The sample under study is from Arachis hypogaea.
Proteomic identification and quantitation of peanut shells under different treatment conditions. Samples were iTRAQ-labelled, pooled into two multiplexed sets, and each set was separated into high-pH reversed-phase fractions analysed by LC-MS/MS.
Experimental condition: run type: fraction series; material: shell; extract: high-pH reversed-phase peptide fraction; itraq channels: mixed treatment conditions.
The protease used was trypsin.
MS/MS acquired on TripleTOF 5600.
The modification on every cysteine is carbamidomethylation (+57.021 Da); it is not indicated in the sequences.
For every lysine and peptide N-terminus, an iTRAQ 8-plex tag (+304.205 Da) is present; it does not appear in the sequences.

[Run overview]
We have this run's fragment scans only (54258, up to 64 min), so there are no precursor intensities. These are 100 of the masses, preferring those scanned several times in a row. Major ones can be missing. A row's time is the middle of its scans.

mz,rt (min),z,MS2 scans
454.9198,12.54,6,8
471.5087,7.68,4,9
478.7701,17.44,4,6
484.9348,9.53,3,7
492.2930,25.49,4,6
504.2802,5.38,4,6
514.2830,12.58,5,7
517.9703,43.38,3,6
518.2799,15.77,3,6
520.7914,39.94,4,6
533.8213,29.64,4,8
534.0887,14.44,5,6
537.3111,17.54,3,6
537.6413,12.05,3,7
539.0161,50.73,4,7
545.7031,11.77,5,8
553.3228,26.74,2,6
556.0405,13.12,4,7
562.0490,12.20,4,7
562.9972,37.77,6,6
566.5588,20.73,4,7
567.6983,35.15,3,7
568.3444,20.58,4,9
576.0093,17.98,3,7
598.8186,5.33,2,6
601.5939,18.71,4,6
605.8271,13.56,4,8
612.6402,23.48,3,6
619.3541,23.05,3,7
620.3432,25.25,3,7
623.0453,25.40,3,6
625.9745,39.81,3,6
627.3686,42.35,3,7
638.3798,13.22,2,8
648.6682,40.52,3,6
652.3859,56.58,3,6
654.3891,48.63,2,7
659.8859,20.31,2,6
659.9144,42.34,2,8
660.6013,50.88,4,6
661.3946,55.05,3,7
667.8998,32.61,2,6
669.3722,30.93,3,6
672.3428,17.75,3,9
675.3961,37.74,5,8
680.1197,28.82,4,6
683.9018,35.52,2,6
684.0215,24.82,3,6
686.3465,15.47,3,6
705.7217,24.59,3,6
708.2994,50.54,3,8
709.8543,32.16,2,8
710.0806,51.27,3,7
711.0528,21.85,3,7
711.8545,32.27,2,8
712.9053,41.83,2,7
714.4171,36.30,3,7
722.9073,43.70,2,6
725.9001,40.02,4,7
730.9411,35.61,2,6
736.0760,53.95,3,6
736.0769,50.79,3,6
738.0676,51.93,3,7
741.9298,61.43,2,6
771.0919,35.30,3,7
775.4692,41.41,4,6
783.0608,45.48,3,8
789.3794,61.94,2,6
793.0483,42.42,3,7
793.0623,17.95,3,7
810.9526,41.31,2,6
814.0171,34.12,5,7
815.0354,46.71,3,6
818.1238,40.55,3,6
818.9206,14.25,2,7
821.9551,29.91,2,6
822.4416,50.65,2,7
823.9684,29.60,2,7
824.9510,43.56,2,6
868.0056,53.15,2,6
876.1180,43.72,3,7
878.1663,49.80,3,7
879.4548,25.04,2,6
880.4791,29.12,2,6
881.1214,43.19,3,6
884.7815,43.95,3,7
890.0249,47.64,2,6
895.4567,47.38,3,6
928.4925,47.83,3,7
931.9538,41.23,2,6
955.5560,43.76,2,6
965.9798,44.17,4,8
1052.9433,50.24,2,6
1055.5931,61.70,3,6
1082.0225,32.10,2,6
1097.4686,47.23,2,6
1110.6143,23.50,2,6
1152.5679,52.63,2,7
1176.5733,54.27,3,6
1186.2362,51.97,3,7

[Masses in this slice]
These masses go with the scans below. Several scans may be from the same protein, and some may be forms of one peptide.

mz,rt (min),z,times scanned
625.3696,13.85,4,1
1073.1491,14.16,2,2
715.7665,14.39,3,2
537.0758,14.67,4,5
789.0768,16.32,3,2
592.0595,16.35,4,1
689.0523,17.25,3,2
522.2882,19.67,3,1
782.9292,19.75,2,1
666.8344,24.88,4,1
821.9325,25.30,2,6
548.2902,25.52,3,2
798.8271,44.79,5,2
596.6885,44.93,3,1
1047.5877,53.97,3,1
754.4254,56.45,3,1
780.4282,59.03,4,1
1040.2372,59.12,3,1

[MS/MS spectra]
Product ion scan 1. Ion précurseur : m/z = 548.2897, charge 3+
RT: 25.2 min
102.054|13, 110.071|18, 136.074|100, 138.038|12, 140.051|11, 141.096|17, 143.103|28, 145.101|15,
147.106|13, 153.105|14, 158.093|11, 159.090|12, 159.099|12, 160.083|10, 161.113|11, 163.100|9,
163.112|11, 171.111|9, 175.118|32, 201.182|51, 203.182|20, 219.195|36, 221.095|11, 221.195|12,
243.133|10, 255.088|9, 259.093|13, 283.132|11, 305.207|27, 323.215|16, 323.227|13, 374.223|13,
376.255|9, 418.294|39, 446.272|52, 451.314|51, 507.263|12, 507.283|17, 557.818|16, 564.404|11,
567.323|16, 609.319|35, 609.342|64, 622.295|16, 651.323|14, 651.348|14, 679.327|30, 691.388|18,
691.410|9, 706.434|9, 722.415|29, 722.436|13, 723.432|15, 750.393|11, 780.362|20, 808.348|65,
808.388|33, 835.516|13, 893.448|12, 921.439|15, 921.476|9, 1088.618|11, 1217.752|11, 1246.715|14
Match: SDN(deam)GEILYGLTR
Confidence in the match: 0.99
From: O-methyltransferase domain-containing protein (Ahy_B08g093550, A0A444Y6D7)
Fragment assignments:
102.054 → imm(E)
136.074 → imm(Y)
158.093 → y1-17
175.118 → y1
446.272 → y4
507.263 → b2
609.342 → y5
622.295 → b3
651.323 → a4
679.327 → b4
722.415 → y6
780.362 → a5
808.348 → b5
835.516 → y7
893.448 → a6
921.439 → b6

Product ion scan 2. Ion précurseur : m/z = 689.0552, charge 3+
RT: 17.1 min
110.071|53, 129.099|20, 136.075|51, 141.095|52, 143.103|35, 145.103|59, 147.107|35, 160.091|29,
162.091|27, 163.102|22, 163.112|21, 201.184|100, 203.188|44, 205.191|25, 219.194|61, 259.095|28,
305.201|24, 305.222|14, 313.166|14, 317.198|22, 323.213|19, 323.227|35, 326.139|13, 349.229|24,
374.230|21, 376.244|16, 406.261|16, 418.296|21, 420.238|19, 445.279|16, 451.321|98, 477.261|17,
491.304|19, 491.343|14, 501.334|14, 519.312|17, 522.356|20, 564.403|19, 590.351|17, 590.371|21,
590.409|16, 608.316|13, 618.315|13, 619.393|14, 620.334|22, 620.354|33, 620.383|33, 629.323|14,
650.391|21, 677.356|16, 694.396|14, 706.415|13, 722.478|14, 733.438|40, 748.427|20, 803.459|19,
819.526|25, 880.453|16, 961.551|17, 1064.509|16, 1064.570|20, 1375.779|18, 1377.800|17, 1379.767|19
Match: SVEIVEGNGGPGTIK
Confidence in the match: 0.90
From: Bet v I/Major latex protein domain-containing protein (Ahy_B01g055598, A0A445AWT1)
Fragment assignments:
451.321 → y1
491.304 → b2
564.403 → y2
620.354 → b3
722.478 → y4
733.438 → b4
819.526 → y5
961.551 → b6

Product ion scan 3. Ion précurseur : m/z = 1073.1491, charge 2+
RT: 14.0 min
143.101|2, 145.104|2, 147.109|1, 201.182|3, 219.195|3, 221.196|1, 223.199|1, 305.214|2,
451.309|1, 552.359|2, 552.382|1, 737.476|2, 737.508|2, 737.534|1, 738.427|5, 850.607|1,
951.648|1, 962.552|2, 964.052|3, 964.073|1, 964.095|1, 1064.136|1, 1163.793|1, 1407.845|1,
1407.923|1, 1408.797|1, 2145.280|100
Match: KLTIVEDGETK
Confidence in the match: 0.90
From: Bet v I/Major latex protein domain-containing protein (Ahy_B01g055598, A0A445AWT1)
Fragment assignments:
305.214 → intact tag
451.309 → y1
552.359 → y2
737.508 → b1
738.427 → y4
850.607 → b2
951.648 → b3
1064.136 → prec-18^2+
1163.793 → b5
1407.845 → b7
1408.797 → y10
2145.280 → prec

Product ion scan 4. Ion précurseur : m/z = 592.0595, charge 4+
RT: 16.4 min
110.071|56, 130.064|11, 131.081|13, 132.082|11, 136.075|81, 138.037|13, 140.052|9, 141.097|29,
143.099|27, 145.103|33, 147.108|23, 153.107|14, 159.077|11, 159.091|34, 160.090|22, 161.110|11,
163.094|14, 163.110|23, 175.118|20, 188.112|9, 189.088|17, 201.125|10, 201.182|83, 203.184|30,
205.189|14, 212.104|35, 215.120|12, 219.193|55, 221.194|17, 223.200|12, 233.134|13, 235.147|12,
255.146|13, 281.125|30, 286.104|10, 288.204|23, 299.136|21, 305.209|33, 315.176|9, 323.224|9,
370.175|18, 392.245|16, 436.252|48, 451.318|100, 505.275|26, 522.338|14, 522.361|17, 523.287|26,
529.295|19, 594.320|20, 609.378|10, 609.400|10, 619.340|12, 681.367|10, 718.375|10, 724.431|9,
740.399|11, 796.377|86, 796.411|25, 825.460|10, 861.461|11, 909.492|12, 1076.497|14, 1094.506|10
Match: MSASDPNSAIYVTDSAK
Confidence in the match: 0.99
From: Tryptophan--tRNA ligase, cytoplasmic (Ahy_B09g095196, A0A444XDK3)
Fragment assignments:
136.075 → imm(Y)
281.125 → internal-PNS-18
299.136 → internal-PNS
305.209 → intact tag
436.252 → b1
451.318 → y1
505.275 → b2-18
522.361 → y2
523.287 → b2
594.320 → b3
609.378 → y3
796.377 → b5
825.460 → y5
1076.497 → b8-18
1094.506 → b8

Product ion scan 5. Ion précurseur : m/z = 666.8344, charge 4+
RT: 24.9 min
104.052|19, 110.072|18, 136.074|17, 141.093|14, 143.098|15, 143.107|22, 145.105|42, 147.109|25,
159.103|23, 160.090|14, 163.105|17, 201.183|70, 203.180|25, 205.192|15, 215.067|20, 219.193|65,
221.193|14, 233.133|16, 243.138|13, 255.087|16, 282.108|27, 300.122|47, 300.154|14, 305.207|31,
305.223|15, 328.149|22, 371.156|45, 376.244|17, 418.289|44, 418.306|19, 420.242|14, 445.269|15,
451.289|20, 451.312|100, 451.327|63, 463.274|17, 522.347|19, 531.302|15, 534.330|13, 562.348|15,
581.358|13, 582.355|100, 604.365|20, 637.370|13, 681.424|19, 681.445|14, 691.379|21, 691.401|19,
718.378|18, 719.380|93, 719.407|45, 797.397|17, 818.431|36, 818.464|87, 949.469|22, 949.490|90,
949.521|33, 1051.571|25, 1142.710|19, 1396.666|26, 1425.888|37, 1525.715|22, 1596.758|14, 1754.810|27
Match: LLDRDGFCDEATGLCDAK
Confidence in the match: 0.99
From: Thylakoid lumenal protein (Ahy_A05g025837, A0A444Z8Z4)
Fragment assignments:
305.207 → intact tag
418.289 → b1
451.312 → y1
522.347 → y2
637.370 → y3
797.397 → y4
949.521 → y6-18
1396.666 → b9
1525.715 → b10
1596.758 → b11
1754.810 → b13

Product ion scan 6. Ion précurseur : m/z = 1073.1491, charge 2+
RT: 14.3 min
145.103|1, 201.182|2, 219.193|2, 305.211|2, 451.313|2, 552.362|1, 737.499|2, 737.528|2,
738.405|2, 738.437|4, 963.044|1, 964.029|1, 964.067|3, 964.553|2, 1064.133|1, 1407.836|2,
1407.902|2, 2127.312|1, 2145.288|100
The same precursor as scan 3 and at about the same time. The peaks in common include scan 3's b1, y1, y2 and y4.
Match: KLTIVEDGETK
Confidence in the match: 0.90
From: Bet v I/Major latex protein domain-containing protein (Ahy_B01g055598, A0A445AWT1)
Fragment assignments:
305.211 → intact tag
451.313 → y1
552.362 → y2
737.499 → b1
738.437 → y4
1064.133 → prec-18^2+
2145.288 → prec

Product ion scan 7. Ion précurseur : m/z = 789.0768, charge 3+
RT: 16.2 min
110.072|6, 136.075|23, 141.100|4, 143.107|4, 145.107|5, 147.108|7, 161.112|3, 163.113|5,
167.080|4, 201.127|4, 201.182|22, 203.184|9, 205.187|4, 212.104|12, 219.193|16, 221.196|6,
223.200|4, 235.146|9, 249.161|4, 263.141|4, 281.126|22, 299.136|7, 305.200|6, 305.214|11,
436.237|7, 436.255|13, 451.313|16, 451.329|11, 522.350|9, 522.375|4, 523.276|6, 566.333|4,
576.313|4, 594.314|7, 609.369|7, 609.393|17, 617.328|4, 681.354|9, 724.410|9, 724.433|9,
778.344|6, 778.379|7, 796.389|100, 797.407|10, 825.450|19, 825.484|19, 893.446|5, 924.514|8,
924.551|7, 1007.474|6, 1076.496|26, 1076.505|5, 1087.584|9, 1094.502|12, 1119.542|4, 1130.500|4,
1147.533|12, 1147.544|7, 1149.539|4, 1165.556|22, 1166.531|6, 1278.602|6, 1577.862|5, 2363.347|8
The same neutral mass as scan 4, in a different charge state and at about the same time. Recurring here: that scan's b1, b2, b3, b5, b8, y1, y2 and y5.
Match: MSASDPNSAIYVTDSAK
Confidence in the match: 0.99
From: Tryptophan--tRNA ligase, cytoplasmic (Ahy_B09g095196, A0A444XDK3)
Fragment assignments:
136.075 → imm(Y)
299.136 → internal-PNS
305.200 → y3^2+
436.255 → b1
451.313 → y1
522.350 → y2
523.276 → b2
566.333 → a3
576.313 → b3-18
594.314 → b3
609.393 → y3
681.354 → b4
724.410 → y4
778.379 → b5-18
796.389 → b5
825.450 → y5
893.446 → b6
924.514 → y6
1007.474 → b7
1076.496 → b8-18
1087.584 → y7
1094.502 → b8
1147.533 → b9-18
1165.556 → b9
1278.602 → b10

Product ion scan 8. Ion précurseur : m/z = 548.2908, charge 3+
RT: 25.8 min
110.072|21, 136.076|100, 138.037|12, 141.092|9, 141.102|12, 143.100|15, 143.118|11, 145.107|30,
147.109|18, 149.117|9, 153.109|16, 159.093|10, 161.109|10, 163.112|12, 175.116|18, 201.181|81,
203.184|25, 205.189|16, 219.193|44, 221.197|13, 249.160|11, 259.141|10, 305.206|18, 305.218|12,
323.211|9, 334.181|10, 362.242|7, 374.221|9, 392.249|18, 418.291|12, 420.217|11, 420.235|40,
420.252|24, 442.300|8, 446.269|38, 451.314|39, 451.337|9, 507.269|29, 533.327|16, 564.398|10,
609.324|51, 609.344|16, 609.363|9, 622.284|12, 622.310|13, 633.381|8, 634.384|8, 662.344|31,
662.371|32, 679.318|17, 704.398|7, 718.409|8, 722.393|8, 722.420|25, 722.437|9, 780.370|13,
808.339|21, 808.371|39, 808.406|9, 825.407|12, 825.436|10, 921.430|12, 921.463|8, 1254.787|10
The same precursor as scan 1. The peaks in common include scan 1's b2, b3, b4, y1, y4, y5 and y6.
Match: SDN(deam)GEILYGLTR
Confidence in the match: 0.99
From: O-methyltransferase domain-containing protein (Ahy_B08g093550, A0A444Y6D7)
Fragment assignments:
136.076 → imm(Y)
175.116 → y1
259.141 → y2-17
334.181 → internal-LYG
392.249 → b1
446.269 → y4
507.269 → b2
609.344 → y5
622.310 → b3
679.318 → b4
704.398 → y6-18
722.420 → y6
780.370 → a5
808.371 → b5
921.463 → b6

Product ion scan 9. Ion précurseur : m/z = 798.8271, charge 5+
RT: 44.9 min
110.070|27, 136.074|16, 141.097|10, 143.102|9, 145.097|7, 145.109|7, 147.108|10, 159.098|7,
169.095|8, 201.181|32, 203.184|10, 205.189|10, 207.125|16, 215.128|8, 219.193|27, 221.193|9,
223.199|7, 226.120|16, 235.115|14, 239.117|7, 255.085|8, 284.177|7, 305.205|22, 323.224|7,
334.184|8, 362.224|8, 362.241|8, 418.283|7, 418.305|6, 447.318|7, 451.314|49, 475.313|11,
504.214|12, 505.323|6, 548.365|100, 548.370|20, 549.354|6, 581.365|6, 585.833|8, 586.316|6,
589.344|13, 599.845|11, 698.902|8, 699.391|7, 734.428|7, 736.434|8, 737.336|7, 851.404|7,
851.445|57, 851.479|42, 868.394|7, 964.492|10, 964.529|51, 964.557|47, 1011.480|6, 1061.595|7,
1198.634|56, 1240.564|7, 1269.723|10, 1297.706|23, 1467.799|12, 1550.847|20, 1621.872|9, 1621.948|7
Match: GINFDLPHVVATAPQYDGITHVGGDMFVSVPK
Confidence in the match: 0.90
From: O-methyltransferase domain-containing protein (Ahy_B08g093550, A0A444Y6D7)
Fragment assignments:
110.070 → imm(H)
136.074 → imm(Y)
334.184 → internal-PHV
362.224 → b1
447.318 → a2
451.314 → y1
475.313 → b2
548.370 → y2
589.344 → b3
698.902 → b10^2+
734.428 → b11^2+
736.434 → b4
851.445 → b5
964.529 → b6
1061.595 → b7
1198.634 → b8
1297.706 → b9
1467.799 → b11
1550.847 → b12-18
1621.872 → b13-18

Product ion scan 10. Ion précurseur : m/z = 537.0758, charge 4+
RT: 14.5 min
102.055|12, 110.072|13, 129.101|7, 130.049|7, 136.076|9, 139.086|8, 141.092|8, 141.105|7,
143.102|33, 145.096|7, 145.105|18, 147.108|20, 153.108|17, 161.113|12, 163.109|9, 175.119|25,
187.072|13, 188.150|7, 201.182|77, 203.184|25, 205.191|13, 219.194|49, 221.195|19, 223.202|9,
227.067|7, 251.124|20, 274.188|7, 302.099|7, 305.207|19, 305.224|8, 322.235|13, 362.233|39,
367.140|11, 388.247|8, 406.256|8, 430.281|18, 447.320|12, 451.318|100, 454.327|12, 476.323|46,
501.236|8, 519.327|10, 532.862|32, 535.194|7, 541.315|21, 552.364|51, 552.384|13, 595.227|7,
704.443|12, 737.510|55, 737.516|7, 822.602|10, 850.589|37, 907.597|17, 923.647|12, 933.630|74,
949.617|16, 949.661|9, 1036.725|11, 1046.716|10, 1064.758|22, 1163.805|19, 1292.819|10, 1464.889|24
The same neutral mass as scan 3, at another charge. Shared peaks include that scan's b1, b2, b5, y1 and y2.
Match: KLTIVEDGETK
Confidence in the match: 0.99
From: Bet v I/Major latex protein domain-containing protein (Ahy_B01g055598, A0A445AWT1)
Fragment assignments:
102.055 → imm(E)
302.099 → internal-EDG
451.318 → y1
476.323 → b3^2+
532.862 → b4^2+
552.364 → y2
704.443 → b7^2+
737.510 → b1
822.602 → a2
850.589 → b2
923.647 → a3
933.630 → b3-18
1046.716 → b4-18
1163.805 → b5
1292.819 → b6
1464.889 → b8

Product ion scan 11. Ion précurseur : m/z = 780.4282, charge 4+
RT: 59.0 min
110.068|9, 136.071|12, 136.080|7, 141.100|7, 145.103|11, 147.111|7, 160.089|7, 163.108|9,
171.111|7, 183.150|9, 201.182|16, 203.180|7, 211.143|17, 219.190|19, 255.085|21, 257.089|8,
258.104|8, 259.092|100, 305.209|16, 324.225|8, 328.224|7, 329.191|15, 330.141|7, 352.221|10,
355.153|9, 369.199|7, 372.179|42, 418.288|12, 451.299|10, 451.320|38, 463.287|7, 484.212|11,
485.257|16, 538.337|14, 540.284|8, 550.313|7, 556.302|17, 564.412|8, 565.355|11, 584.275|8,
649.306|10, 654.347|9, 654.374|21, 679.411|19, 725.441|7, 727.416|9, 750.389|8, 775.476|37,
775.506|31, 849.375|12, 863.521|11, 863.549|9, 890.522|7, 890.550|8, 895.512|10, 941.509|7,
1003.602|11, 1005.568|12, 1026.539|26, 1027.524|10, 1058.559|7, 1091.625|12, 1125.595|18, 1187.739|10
Match: LFNLAIDPLLPEQEYYLQPVEPGR
Confidence in the match: 0.90
From: Nuclear pore complex protein NUP88 (Ahy_B10g102688, A0A444X2L1)
Fragment assignments:
305.209 → intact tag
329.191 → y3
418.288 → b1
540.284 → y5-17
565.355 → b2
654.347 → y6
679.411 → b3
775.476 → b4-17
863.521 → b5
895.512 → y8
1058.559 → y9
1091.625 → b7

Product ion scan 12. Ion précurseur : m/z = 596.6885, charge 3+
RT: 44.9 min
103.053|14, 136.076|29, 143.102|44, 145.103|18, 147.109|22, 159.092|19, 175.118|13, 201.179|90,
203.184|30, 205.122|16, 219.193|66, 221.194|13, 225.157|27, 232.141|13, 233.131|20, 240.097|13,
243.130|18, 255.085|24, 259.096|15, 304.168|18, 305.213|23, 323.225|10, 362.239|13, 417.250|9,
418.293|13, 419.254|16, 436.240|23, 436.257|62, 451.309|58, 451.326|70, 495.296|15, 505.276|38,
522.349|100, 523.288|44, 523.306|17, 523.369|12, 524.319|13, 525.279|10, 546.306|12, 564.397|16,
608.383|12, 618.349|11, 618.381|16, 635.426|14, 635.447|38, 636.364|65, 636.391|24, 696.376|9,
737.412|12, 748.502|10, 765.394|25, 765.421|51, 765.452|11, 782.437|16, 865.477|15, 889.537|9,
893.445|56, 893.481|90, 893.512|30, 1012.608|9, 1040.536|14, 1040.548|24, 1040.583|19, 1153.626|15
Match: MSLEQFLLAK
Confidence in the match: 0.99
From: Ribosome biogenesis protein WDR12 homolog (Ahy_B10g105660, A0A444X8H7)
Fragment assignments:
305.213 → intact tag
436.257 → b1
451.326 → y1
495.296 → a2
505.276 → b2-18
522.349 → y2
523.288 → b2
608.383 → a3
618.349 → b3-18
635.447 → y3
636.364 → b3
765.421 → b4
865.477 → a5
893.481 → b5
1040.536 → b6
1153.626 → b7

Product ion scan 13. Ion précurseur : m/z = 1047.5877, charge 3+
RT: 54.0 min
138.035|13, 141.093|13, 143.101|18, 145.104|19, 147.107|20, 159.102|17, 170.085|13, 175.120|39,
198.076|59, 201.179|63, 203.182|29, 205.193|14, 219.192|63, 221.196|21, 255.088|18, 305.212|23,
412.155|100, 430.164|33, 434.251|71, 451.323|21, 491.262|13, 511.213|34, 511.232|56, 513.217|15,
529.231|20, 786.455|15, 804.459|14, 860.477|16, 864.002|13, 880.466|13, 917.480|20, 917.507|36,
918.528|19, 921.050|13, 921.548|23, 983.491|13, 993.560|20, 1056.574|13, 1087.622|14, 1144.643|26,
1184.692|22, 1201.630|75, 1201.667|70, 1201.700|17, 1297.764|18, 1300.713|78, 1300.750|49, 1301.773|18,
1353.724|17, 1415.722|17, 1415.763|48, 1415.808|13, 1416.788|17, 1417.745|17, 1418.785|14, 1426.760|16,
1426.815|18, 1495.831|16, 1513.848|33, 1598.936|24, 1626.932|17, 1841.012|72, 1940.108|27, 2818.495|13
Match: EGFNKIESLVDVGGGLGGSLSEIVR
Confidence in the match: 0.99
From: O-methyltransferase domain-containing protein (Ahy_B08g093550, A0A444Y6D7)
Fragment assignments:
175.120 → y1
305.212 → intact tag
434.251 → b1
860.477 → y8
917.507 → y9
1087.622 → y11
1144.643 → y12
1184.692 → b5
1201.667 → y13
1297.764 → b6
1300.713 → y14
1415.763 → y15
1426.815 → b7
1495.831 → b8-18
1513.848 → b8
1598.936 → a9
1626.932 → b9
1841.012 → b11
1940.108 → b12

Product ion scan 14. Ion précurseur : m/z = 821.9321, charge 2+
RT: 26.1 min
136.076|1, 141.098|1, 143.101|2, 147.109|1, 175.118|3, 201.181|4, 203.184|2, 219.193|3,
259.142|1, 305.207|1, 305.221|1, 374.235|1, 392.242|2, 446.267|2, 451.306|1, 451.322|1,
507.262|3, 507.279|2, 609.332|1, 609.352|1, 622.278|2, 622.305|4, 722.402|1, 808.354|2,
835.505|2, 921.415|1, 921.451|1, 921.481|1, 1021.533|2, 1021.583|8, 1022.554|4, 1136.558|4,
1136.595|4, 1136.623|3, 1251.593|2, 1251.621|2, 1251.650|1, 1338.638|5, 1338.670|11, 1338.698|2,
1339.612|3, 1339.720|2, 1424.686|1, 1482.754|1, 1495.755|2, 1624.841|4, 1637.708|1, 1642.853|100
Same neutral mass as scan 8, at another charge and at about the same time. The peaks in common include scan 8's b1, b2, b3, b5, b6, y1, y4 and y5.
Match: SDN(deam)GEILYGLTR
Confidence in the match: 0.98
From: O-methyltransferase domain-containing protein (Ahy_B08g093550, A0A444Y6D7)
Fragment assignments:
136.076 → imm(Y)
175.118 → y1
259.142 → y2-17
392.242 → b1
446.267 → y4
507.279 → b2
609.332 → y5
622.305 → b3
808.354 → b5
835.505 → y7
921.451 → b6
1021.583 → y9
1136.595 → y10
1251.621 → y11
1642.853 → prec

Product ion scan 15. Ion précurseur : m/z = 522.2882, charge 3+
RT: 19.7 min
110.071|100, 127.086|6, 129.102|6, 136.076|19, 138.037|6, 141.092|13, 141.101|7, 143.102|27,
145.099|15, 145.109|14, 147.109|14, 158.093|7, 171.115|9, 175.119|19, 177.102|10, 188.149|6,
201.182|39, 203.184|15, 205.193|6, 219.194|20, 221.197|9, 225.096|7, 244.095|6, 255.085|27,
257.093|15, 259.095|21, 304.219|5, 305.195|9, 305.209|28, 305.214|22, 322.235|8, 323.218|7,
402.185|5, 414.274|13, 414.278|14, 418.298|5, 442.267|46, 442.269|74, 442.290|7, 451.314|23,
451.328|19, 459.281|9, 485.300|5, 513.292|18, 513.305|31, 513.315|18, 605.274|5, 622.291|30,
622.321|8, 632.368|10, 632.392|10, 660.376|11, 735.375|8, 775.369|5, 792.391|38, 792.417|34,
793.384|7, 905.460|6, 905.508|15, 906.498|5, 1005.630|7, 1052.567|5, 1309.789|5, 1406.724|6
Match: HAFIGLGFNER
Confidence in the match: 0.99
From: NECAP PHear domain-containing protein (Ahy_A02g009145, A0A445EFZ2)
Fragment assignments:
110.071 → imm(H)
158.093 → y1-17
175.119 → y1
305.209 → intact tag
414.278 → a1
442.269 → b1
513.305 → b2
605.274 → y5-17
622.291 → y5
632.368 → a3
660.376 → b3
735.375 → y6
775.369 → y7-17
792.391 → y7

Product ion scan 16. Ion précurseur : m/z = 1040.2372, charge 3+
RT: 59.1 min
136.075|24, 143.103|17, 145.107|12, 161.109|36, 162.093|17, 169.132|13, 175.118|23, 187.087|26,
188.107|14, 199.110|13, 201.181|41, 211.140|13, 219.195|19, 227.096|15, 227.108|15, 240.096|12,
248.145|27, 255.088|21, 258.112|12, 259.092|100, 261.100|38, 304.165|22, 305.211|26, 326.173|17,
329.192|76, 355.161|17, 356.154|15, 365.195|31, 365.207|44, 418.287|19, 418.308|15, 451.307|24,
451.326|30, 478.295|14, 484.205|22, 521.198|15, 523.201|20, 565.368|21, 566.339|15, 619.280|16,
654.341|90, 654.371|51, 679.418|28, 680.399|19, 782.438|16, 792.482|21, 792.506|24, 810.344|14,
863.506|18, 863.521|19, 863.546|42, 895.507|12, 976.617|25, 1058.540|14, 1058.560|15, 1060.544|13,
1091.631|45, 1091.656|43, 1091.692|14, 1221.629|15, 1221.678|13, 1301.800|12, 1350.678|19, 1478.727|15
The same neutral mass as scan 11, in a different charge state and at about the same time. Shared peaks include that scan's b2, b3, b5, b7, y3, y8 and y9.
Match: LFNLAIDPLLPEQEYYLQPVEPGR
Confidence in the match: 0.90
From: Nuclear pore complex protein NUP88 (Ahy_B10g102688, A0A444X2L1)
Fragment assignments:
136.075 → imm(Y)
175.118 → y1
305.211 → intact tag
326.173 → internal-IDP
329.192 → y3
355.161 → internal-PEQ
484.205 → internal-PEQE
565.368 → b2
679.418 → b3
792.482 → b4
863.521 → b5
895.507 → y8
976.617 → b6
1058.560 → y9
1091.631 → b7
1221.629 → y10
1301.800 → b9
1350.678 → y11
1478.727 → y12

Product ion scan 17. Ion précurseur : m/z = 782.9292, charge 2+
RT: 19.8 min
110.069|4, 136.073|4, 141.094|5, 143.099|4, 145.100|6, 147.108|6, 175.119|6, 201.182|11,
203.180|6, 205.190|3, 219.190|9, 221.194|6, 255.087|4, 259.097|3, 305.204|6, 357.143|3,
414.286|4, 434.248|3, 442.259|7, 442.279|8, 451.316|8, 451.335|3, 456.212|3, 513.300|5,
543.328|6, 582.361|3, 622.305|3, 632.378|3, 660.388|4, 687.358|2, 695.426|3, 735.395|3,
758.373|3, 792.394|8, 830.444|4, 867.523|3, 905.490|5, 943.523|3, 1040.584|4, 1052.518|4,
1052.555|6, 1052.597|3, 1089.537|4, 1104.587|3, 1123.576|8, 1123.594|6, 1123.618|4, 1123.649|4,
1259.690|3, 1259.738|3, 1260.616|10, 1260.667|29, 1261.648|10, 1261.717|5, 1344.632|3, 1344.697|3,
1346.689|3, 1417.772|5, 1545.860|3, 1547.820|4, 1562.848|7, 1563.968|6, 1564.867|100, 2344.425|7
The same neutral mass as scan 15, at another charge and at about the same time. The peaks in common include that scan's b1, b2, b3, y1, y5 and y7.
Match: HAFIGLGFNER
Confidence in the match: 0.99
From: NECAP PHear domain-containing protein (Ahy_A02g009145, A0A445EFZ2)
Fragment assignments:
110.069 → imm(H)
175.119 → y1
414.286 → a1
442.279 → b1
513.300 → b2
622.305 → y5
632.378 → a3
660.388 → b3
687.358 → b10-17^2+
735.395 → y6
792.394 → y7
905.490 → y8
1052.555 → y9
1123.594 → y10
1261.717 → b9
1564.867 → prec

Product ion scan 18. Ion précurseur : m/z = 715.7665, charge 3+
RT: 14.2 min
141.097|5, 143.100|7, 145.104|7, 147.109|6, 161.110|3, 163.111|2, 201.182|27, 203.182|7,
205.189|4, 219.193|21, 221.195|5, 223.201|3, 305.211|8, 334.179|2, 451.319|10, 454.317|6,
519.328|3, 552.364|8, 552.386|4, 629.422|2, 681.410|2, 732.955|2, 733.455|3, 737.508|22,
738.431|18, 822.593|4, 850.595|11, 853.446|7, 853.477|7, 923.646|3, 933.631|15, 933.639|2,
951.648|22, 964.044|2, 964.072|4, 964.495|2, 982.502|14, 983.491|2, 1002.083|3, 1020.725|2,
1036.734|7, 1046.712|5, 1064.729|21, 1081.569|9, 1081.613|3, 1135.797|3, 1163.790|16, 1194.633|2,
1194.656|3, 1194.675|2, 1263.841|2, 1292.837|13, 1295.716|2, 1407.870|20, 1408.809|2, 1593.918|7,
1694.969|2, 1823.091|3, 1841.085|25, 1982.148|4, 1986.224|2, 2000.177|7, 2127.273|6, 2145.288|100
The same neutral mass as scan 10, at another charge and at about the same time. The peaks in common include scan 10's b1, b2, b5, b6, y1 and y2.
Match: KLTIVEDGETK
Confidence in the match: 0.99
From: Bet v I/Major latex protein domain-containing protein (Ahy_B01g055598, A0A445AWT1)
Fragment assignments:
305.211 → intact tag
451.319 → y1
552.364 → y2
681.410 → y3
732.955 → b8^2+
733.455 → b8^2+ 13C
737.508 → b1
738.431 → y4
822.593 → a2
850.595 → b2
853.446 → y5
923.646 → a3
933.631 → b3-18
951.648 → b3
964.495 → y6-18
982.502 → y6
1036.734 → a4
1046.712 → b4-18
1064.729 → b4
1081.569 → y7
1135.797 → a5
1163.790 → b5
1194.656 → y8
1292.837 → b6
1295.716 → y9
1407.870 → b7
1408.809 → y10
1593.918 → b9
1694.969 → b10
2145.288 → prec

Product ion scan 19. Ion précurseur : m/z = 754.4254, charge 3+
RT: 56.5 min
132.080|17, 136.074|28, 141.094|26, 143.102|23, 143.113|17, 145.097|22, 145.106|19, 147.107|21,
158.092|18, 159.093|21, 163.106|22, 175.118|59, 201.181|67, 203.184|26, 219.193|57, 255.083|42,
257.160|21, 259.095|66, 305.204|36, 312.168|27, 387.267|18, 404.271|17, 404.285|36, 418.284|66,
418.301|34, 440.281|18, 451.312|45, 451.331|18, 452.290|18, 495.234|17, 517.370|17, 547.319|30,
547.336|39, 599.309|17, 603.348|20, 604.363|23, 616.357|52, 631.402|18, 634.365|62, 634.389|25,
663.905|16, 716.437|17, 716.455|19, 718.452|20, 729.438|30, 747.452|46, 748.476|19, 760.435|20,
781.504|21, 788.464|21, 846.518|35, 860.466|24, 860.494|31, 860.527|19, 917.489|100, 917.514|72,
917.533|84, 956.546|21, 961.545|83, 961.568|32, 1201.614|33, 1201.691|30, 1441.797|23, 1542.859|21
Compared with scan 13, this peptide measures about 879.49 Da lighter. Recurring here: scan 13's y1, y8 and y9. Moved by the same mass: scan 13's b7 to 547.336 (b2 here), b8 to 634.365 (b3 here), b9 to 747.452 (b4 here), b11 to 961.545 (b6 here).
Match: IESLVDVGGGLGGSLSEIVR
Confidence in the match: 0.99
From: O-methyltransferase domain-containing protein (Ahy_B08g093550, A0A444Y6D7)
Fragment assignments:
158.092 → y1-17
175.118 → y1
257.160 → y2-17
387.267 → y3
418.301 → b1
547.336 → b2
603.348 → y5
616.357 → b3-18
634.365 → b3
716.437 → y6
729.438 → b4-18
747.452 → b4
846.518 → b5
860.494 → y8
917.514 → y9
961.545 → b6

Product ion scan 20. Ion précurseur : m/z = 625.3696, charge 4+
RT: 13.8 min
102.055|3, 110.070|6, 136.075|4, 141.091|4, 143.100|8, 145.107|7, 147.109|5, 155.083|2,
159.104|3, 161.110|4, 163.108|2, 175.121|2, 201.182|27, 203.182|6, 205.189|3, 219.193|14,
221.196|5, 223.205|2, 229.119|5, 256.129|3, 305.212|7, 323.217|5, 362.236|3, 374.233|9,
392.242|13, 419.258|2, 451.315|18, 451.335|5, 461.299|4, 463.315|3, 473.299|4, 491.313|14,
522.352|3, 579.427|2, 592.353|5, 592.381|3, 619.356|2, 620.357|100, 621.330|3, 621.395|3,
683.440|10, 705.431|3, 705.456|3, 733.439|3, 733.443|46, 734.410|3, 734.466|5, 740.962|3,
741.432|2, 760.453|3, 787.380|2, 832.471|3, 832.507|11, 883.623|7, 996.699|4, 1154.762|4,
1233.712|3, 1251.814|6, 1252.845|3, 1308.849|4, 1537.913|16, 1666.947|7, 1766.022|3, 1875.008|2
Relative to scan 2, the neutral mass is about 433.31 Da heavier. Recurring here: that scan's b2, b3, b4 and y1.
Match: SVEIVEGN(deam)GGPGTIKK
Confidence in the match: 0.98
From: Bet v I/Major latex protein domain-containing protein (Ahy_B01g055598, A0A445AWT1)
Fragment assignments:
102.055 → imm(E)
155.083 → internal-GP
229.119 → internal-VE
256.129 → internal-PGT
305.212 → intact tag
392.242 → b1
451.315 → y1
463.315 → a2
473.299 → b2-18
491.313 → b2
592.353 → a3
620.357 → b3
683.440 → y8^2+
733.439 → b4
740.962 → y9^2+
760.453 → y10-18^2+
832.507 → b5
883.623 → y2
996.699 → y3
1154.762 → y5
1251.814 → y6
1308.849 → y7
1537.913 → y10
1666.947 → y11
1766.022 → y12

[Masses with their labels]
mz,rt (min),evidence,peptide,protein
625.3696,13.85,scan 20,SVEIVEGN(deam)GGPGTIKK,Bet v I/Major latex protein domain-containing protein (A0A445AWT1)
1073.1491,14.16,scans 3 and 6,KLTIVEDGETK,Bet v I/Major latex protein domain-containing protein (A0A445AWT1)
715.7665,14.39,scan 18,KLTIVEDGETK,Bet v I/Major latex protein domain-containing protein (A0A445AWT1)
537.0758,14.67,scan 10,KLTIVEDGETK,Bet v I/Major latex protein domain-containing protein (A0A445AWT1)
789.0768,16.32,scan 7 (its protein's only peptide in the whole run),MSASDPNSAIYVTDSAK,"Tryptophan--tRNA ligase, cytoplasmic (A0A444XDK3) (rests on one peptide)"
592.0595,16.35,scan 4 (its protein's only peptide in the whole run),MSASDPNSAIYVTDSAK,"Tryptophan--tRNA ligase, cytoplasmic (A0A444XDK3) (rests on one peptide)"
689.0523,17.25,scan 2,SVEIVEGNGGPGTIK,Bet v I/Major latex protein domain-containing protein (A0A445AWT1)
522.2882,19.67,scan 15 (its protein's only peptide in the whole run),HAFIGLGFNER,NECAP PHear domain-containing protein (A0A445EFZ2) (rests on one peptide)
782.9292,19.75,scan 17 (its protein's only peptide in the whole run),HAFIGLGFNER,NECAP PHear domain-containing protein (A0A445EFZ2) (rests on one peptide)
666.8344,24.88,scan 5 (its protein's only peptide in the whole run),LLDRDGFCDEATGLCDAK,Thylakoid lumenal protein (A0A444Z8Z4) (rests on one peptide)
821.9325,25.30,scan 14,SDN(deam)GEILYGLTR,O-methyltransferase domain-containing protein (A0A444Y6D7)
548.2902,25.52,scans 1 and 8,SDN(deam)GEILYGLTR,O-methyltransferase domain-containing protein (A0A444Y6D7)
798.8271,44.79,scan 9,GINFDLPHVVATAPQYDGITHVGGDMFVSVPK,O-methyltransferase domain-containing protein (A0A444Y6D7)
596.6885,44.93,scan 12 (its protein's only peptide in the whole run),MSLEQFLLAK,Ribosome biogenesis protein WDR12 homolog (A0A444X8H7) (rests on one peptide)
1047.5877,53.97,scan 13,EGFNKIESLVDVGGGLGGSLSEIVR,O-methyltransferase domain-containing protein (A0A444Y6D7)
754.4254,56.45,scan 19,IESLVDVGGGLGGSLSEIVR,O-methyltransferase domain-containing protein (A0A444Y6D7)
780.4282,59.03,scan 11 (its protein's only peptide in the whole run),LFNLAIDPLLPEQEYYLQPVEPGR,Nuclear pore complex protein NUP88 (A0A444X2L1) (rests on one peptide)
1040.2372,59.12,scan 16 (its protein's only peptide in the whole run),LFNLAIDPLLPEQEYYLQPVEPGR,Nuclear pore complex protein NUP88 (A0A444X2L1) (rests on one peptide)

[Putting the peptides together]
- Scans 1, 8, 9, 13, 14 and 19: 4 peptides of O-methyltransferase domain-containing protein (Ahy_B08g093550, A0A444Y6D7). These scans cover residues 169-180, 269-293 and 300-331 of its 436 residues.
- Scans 2, 3, 6, 10, 18 and 20: 3 peptides of Bet v I/Major latex protein domain-containing protein (Ahy_B01g055598, A0A445AWT1). These scans cover residues 39-64 of its 283 residues.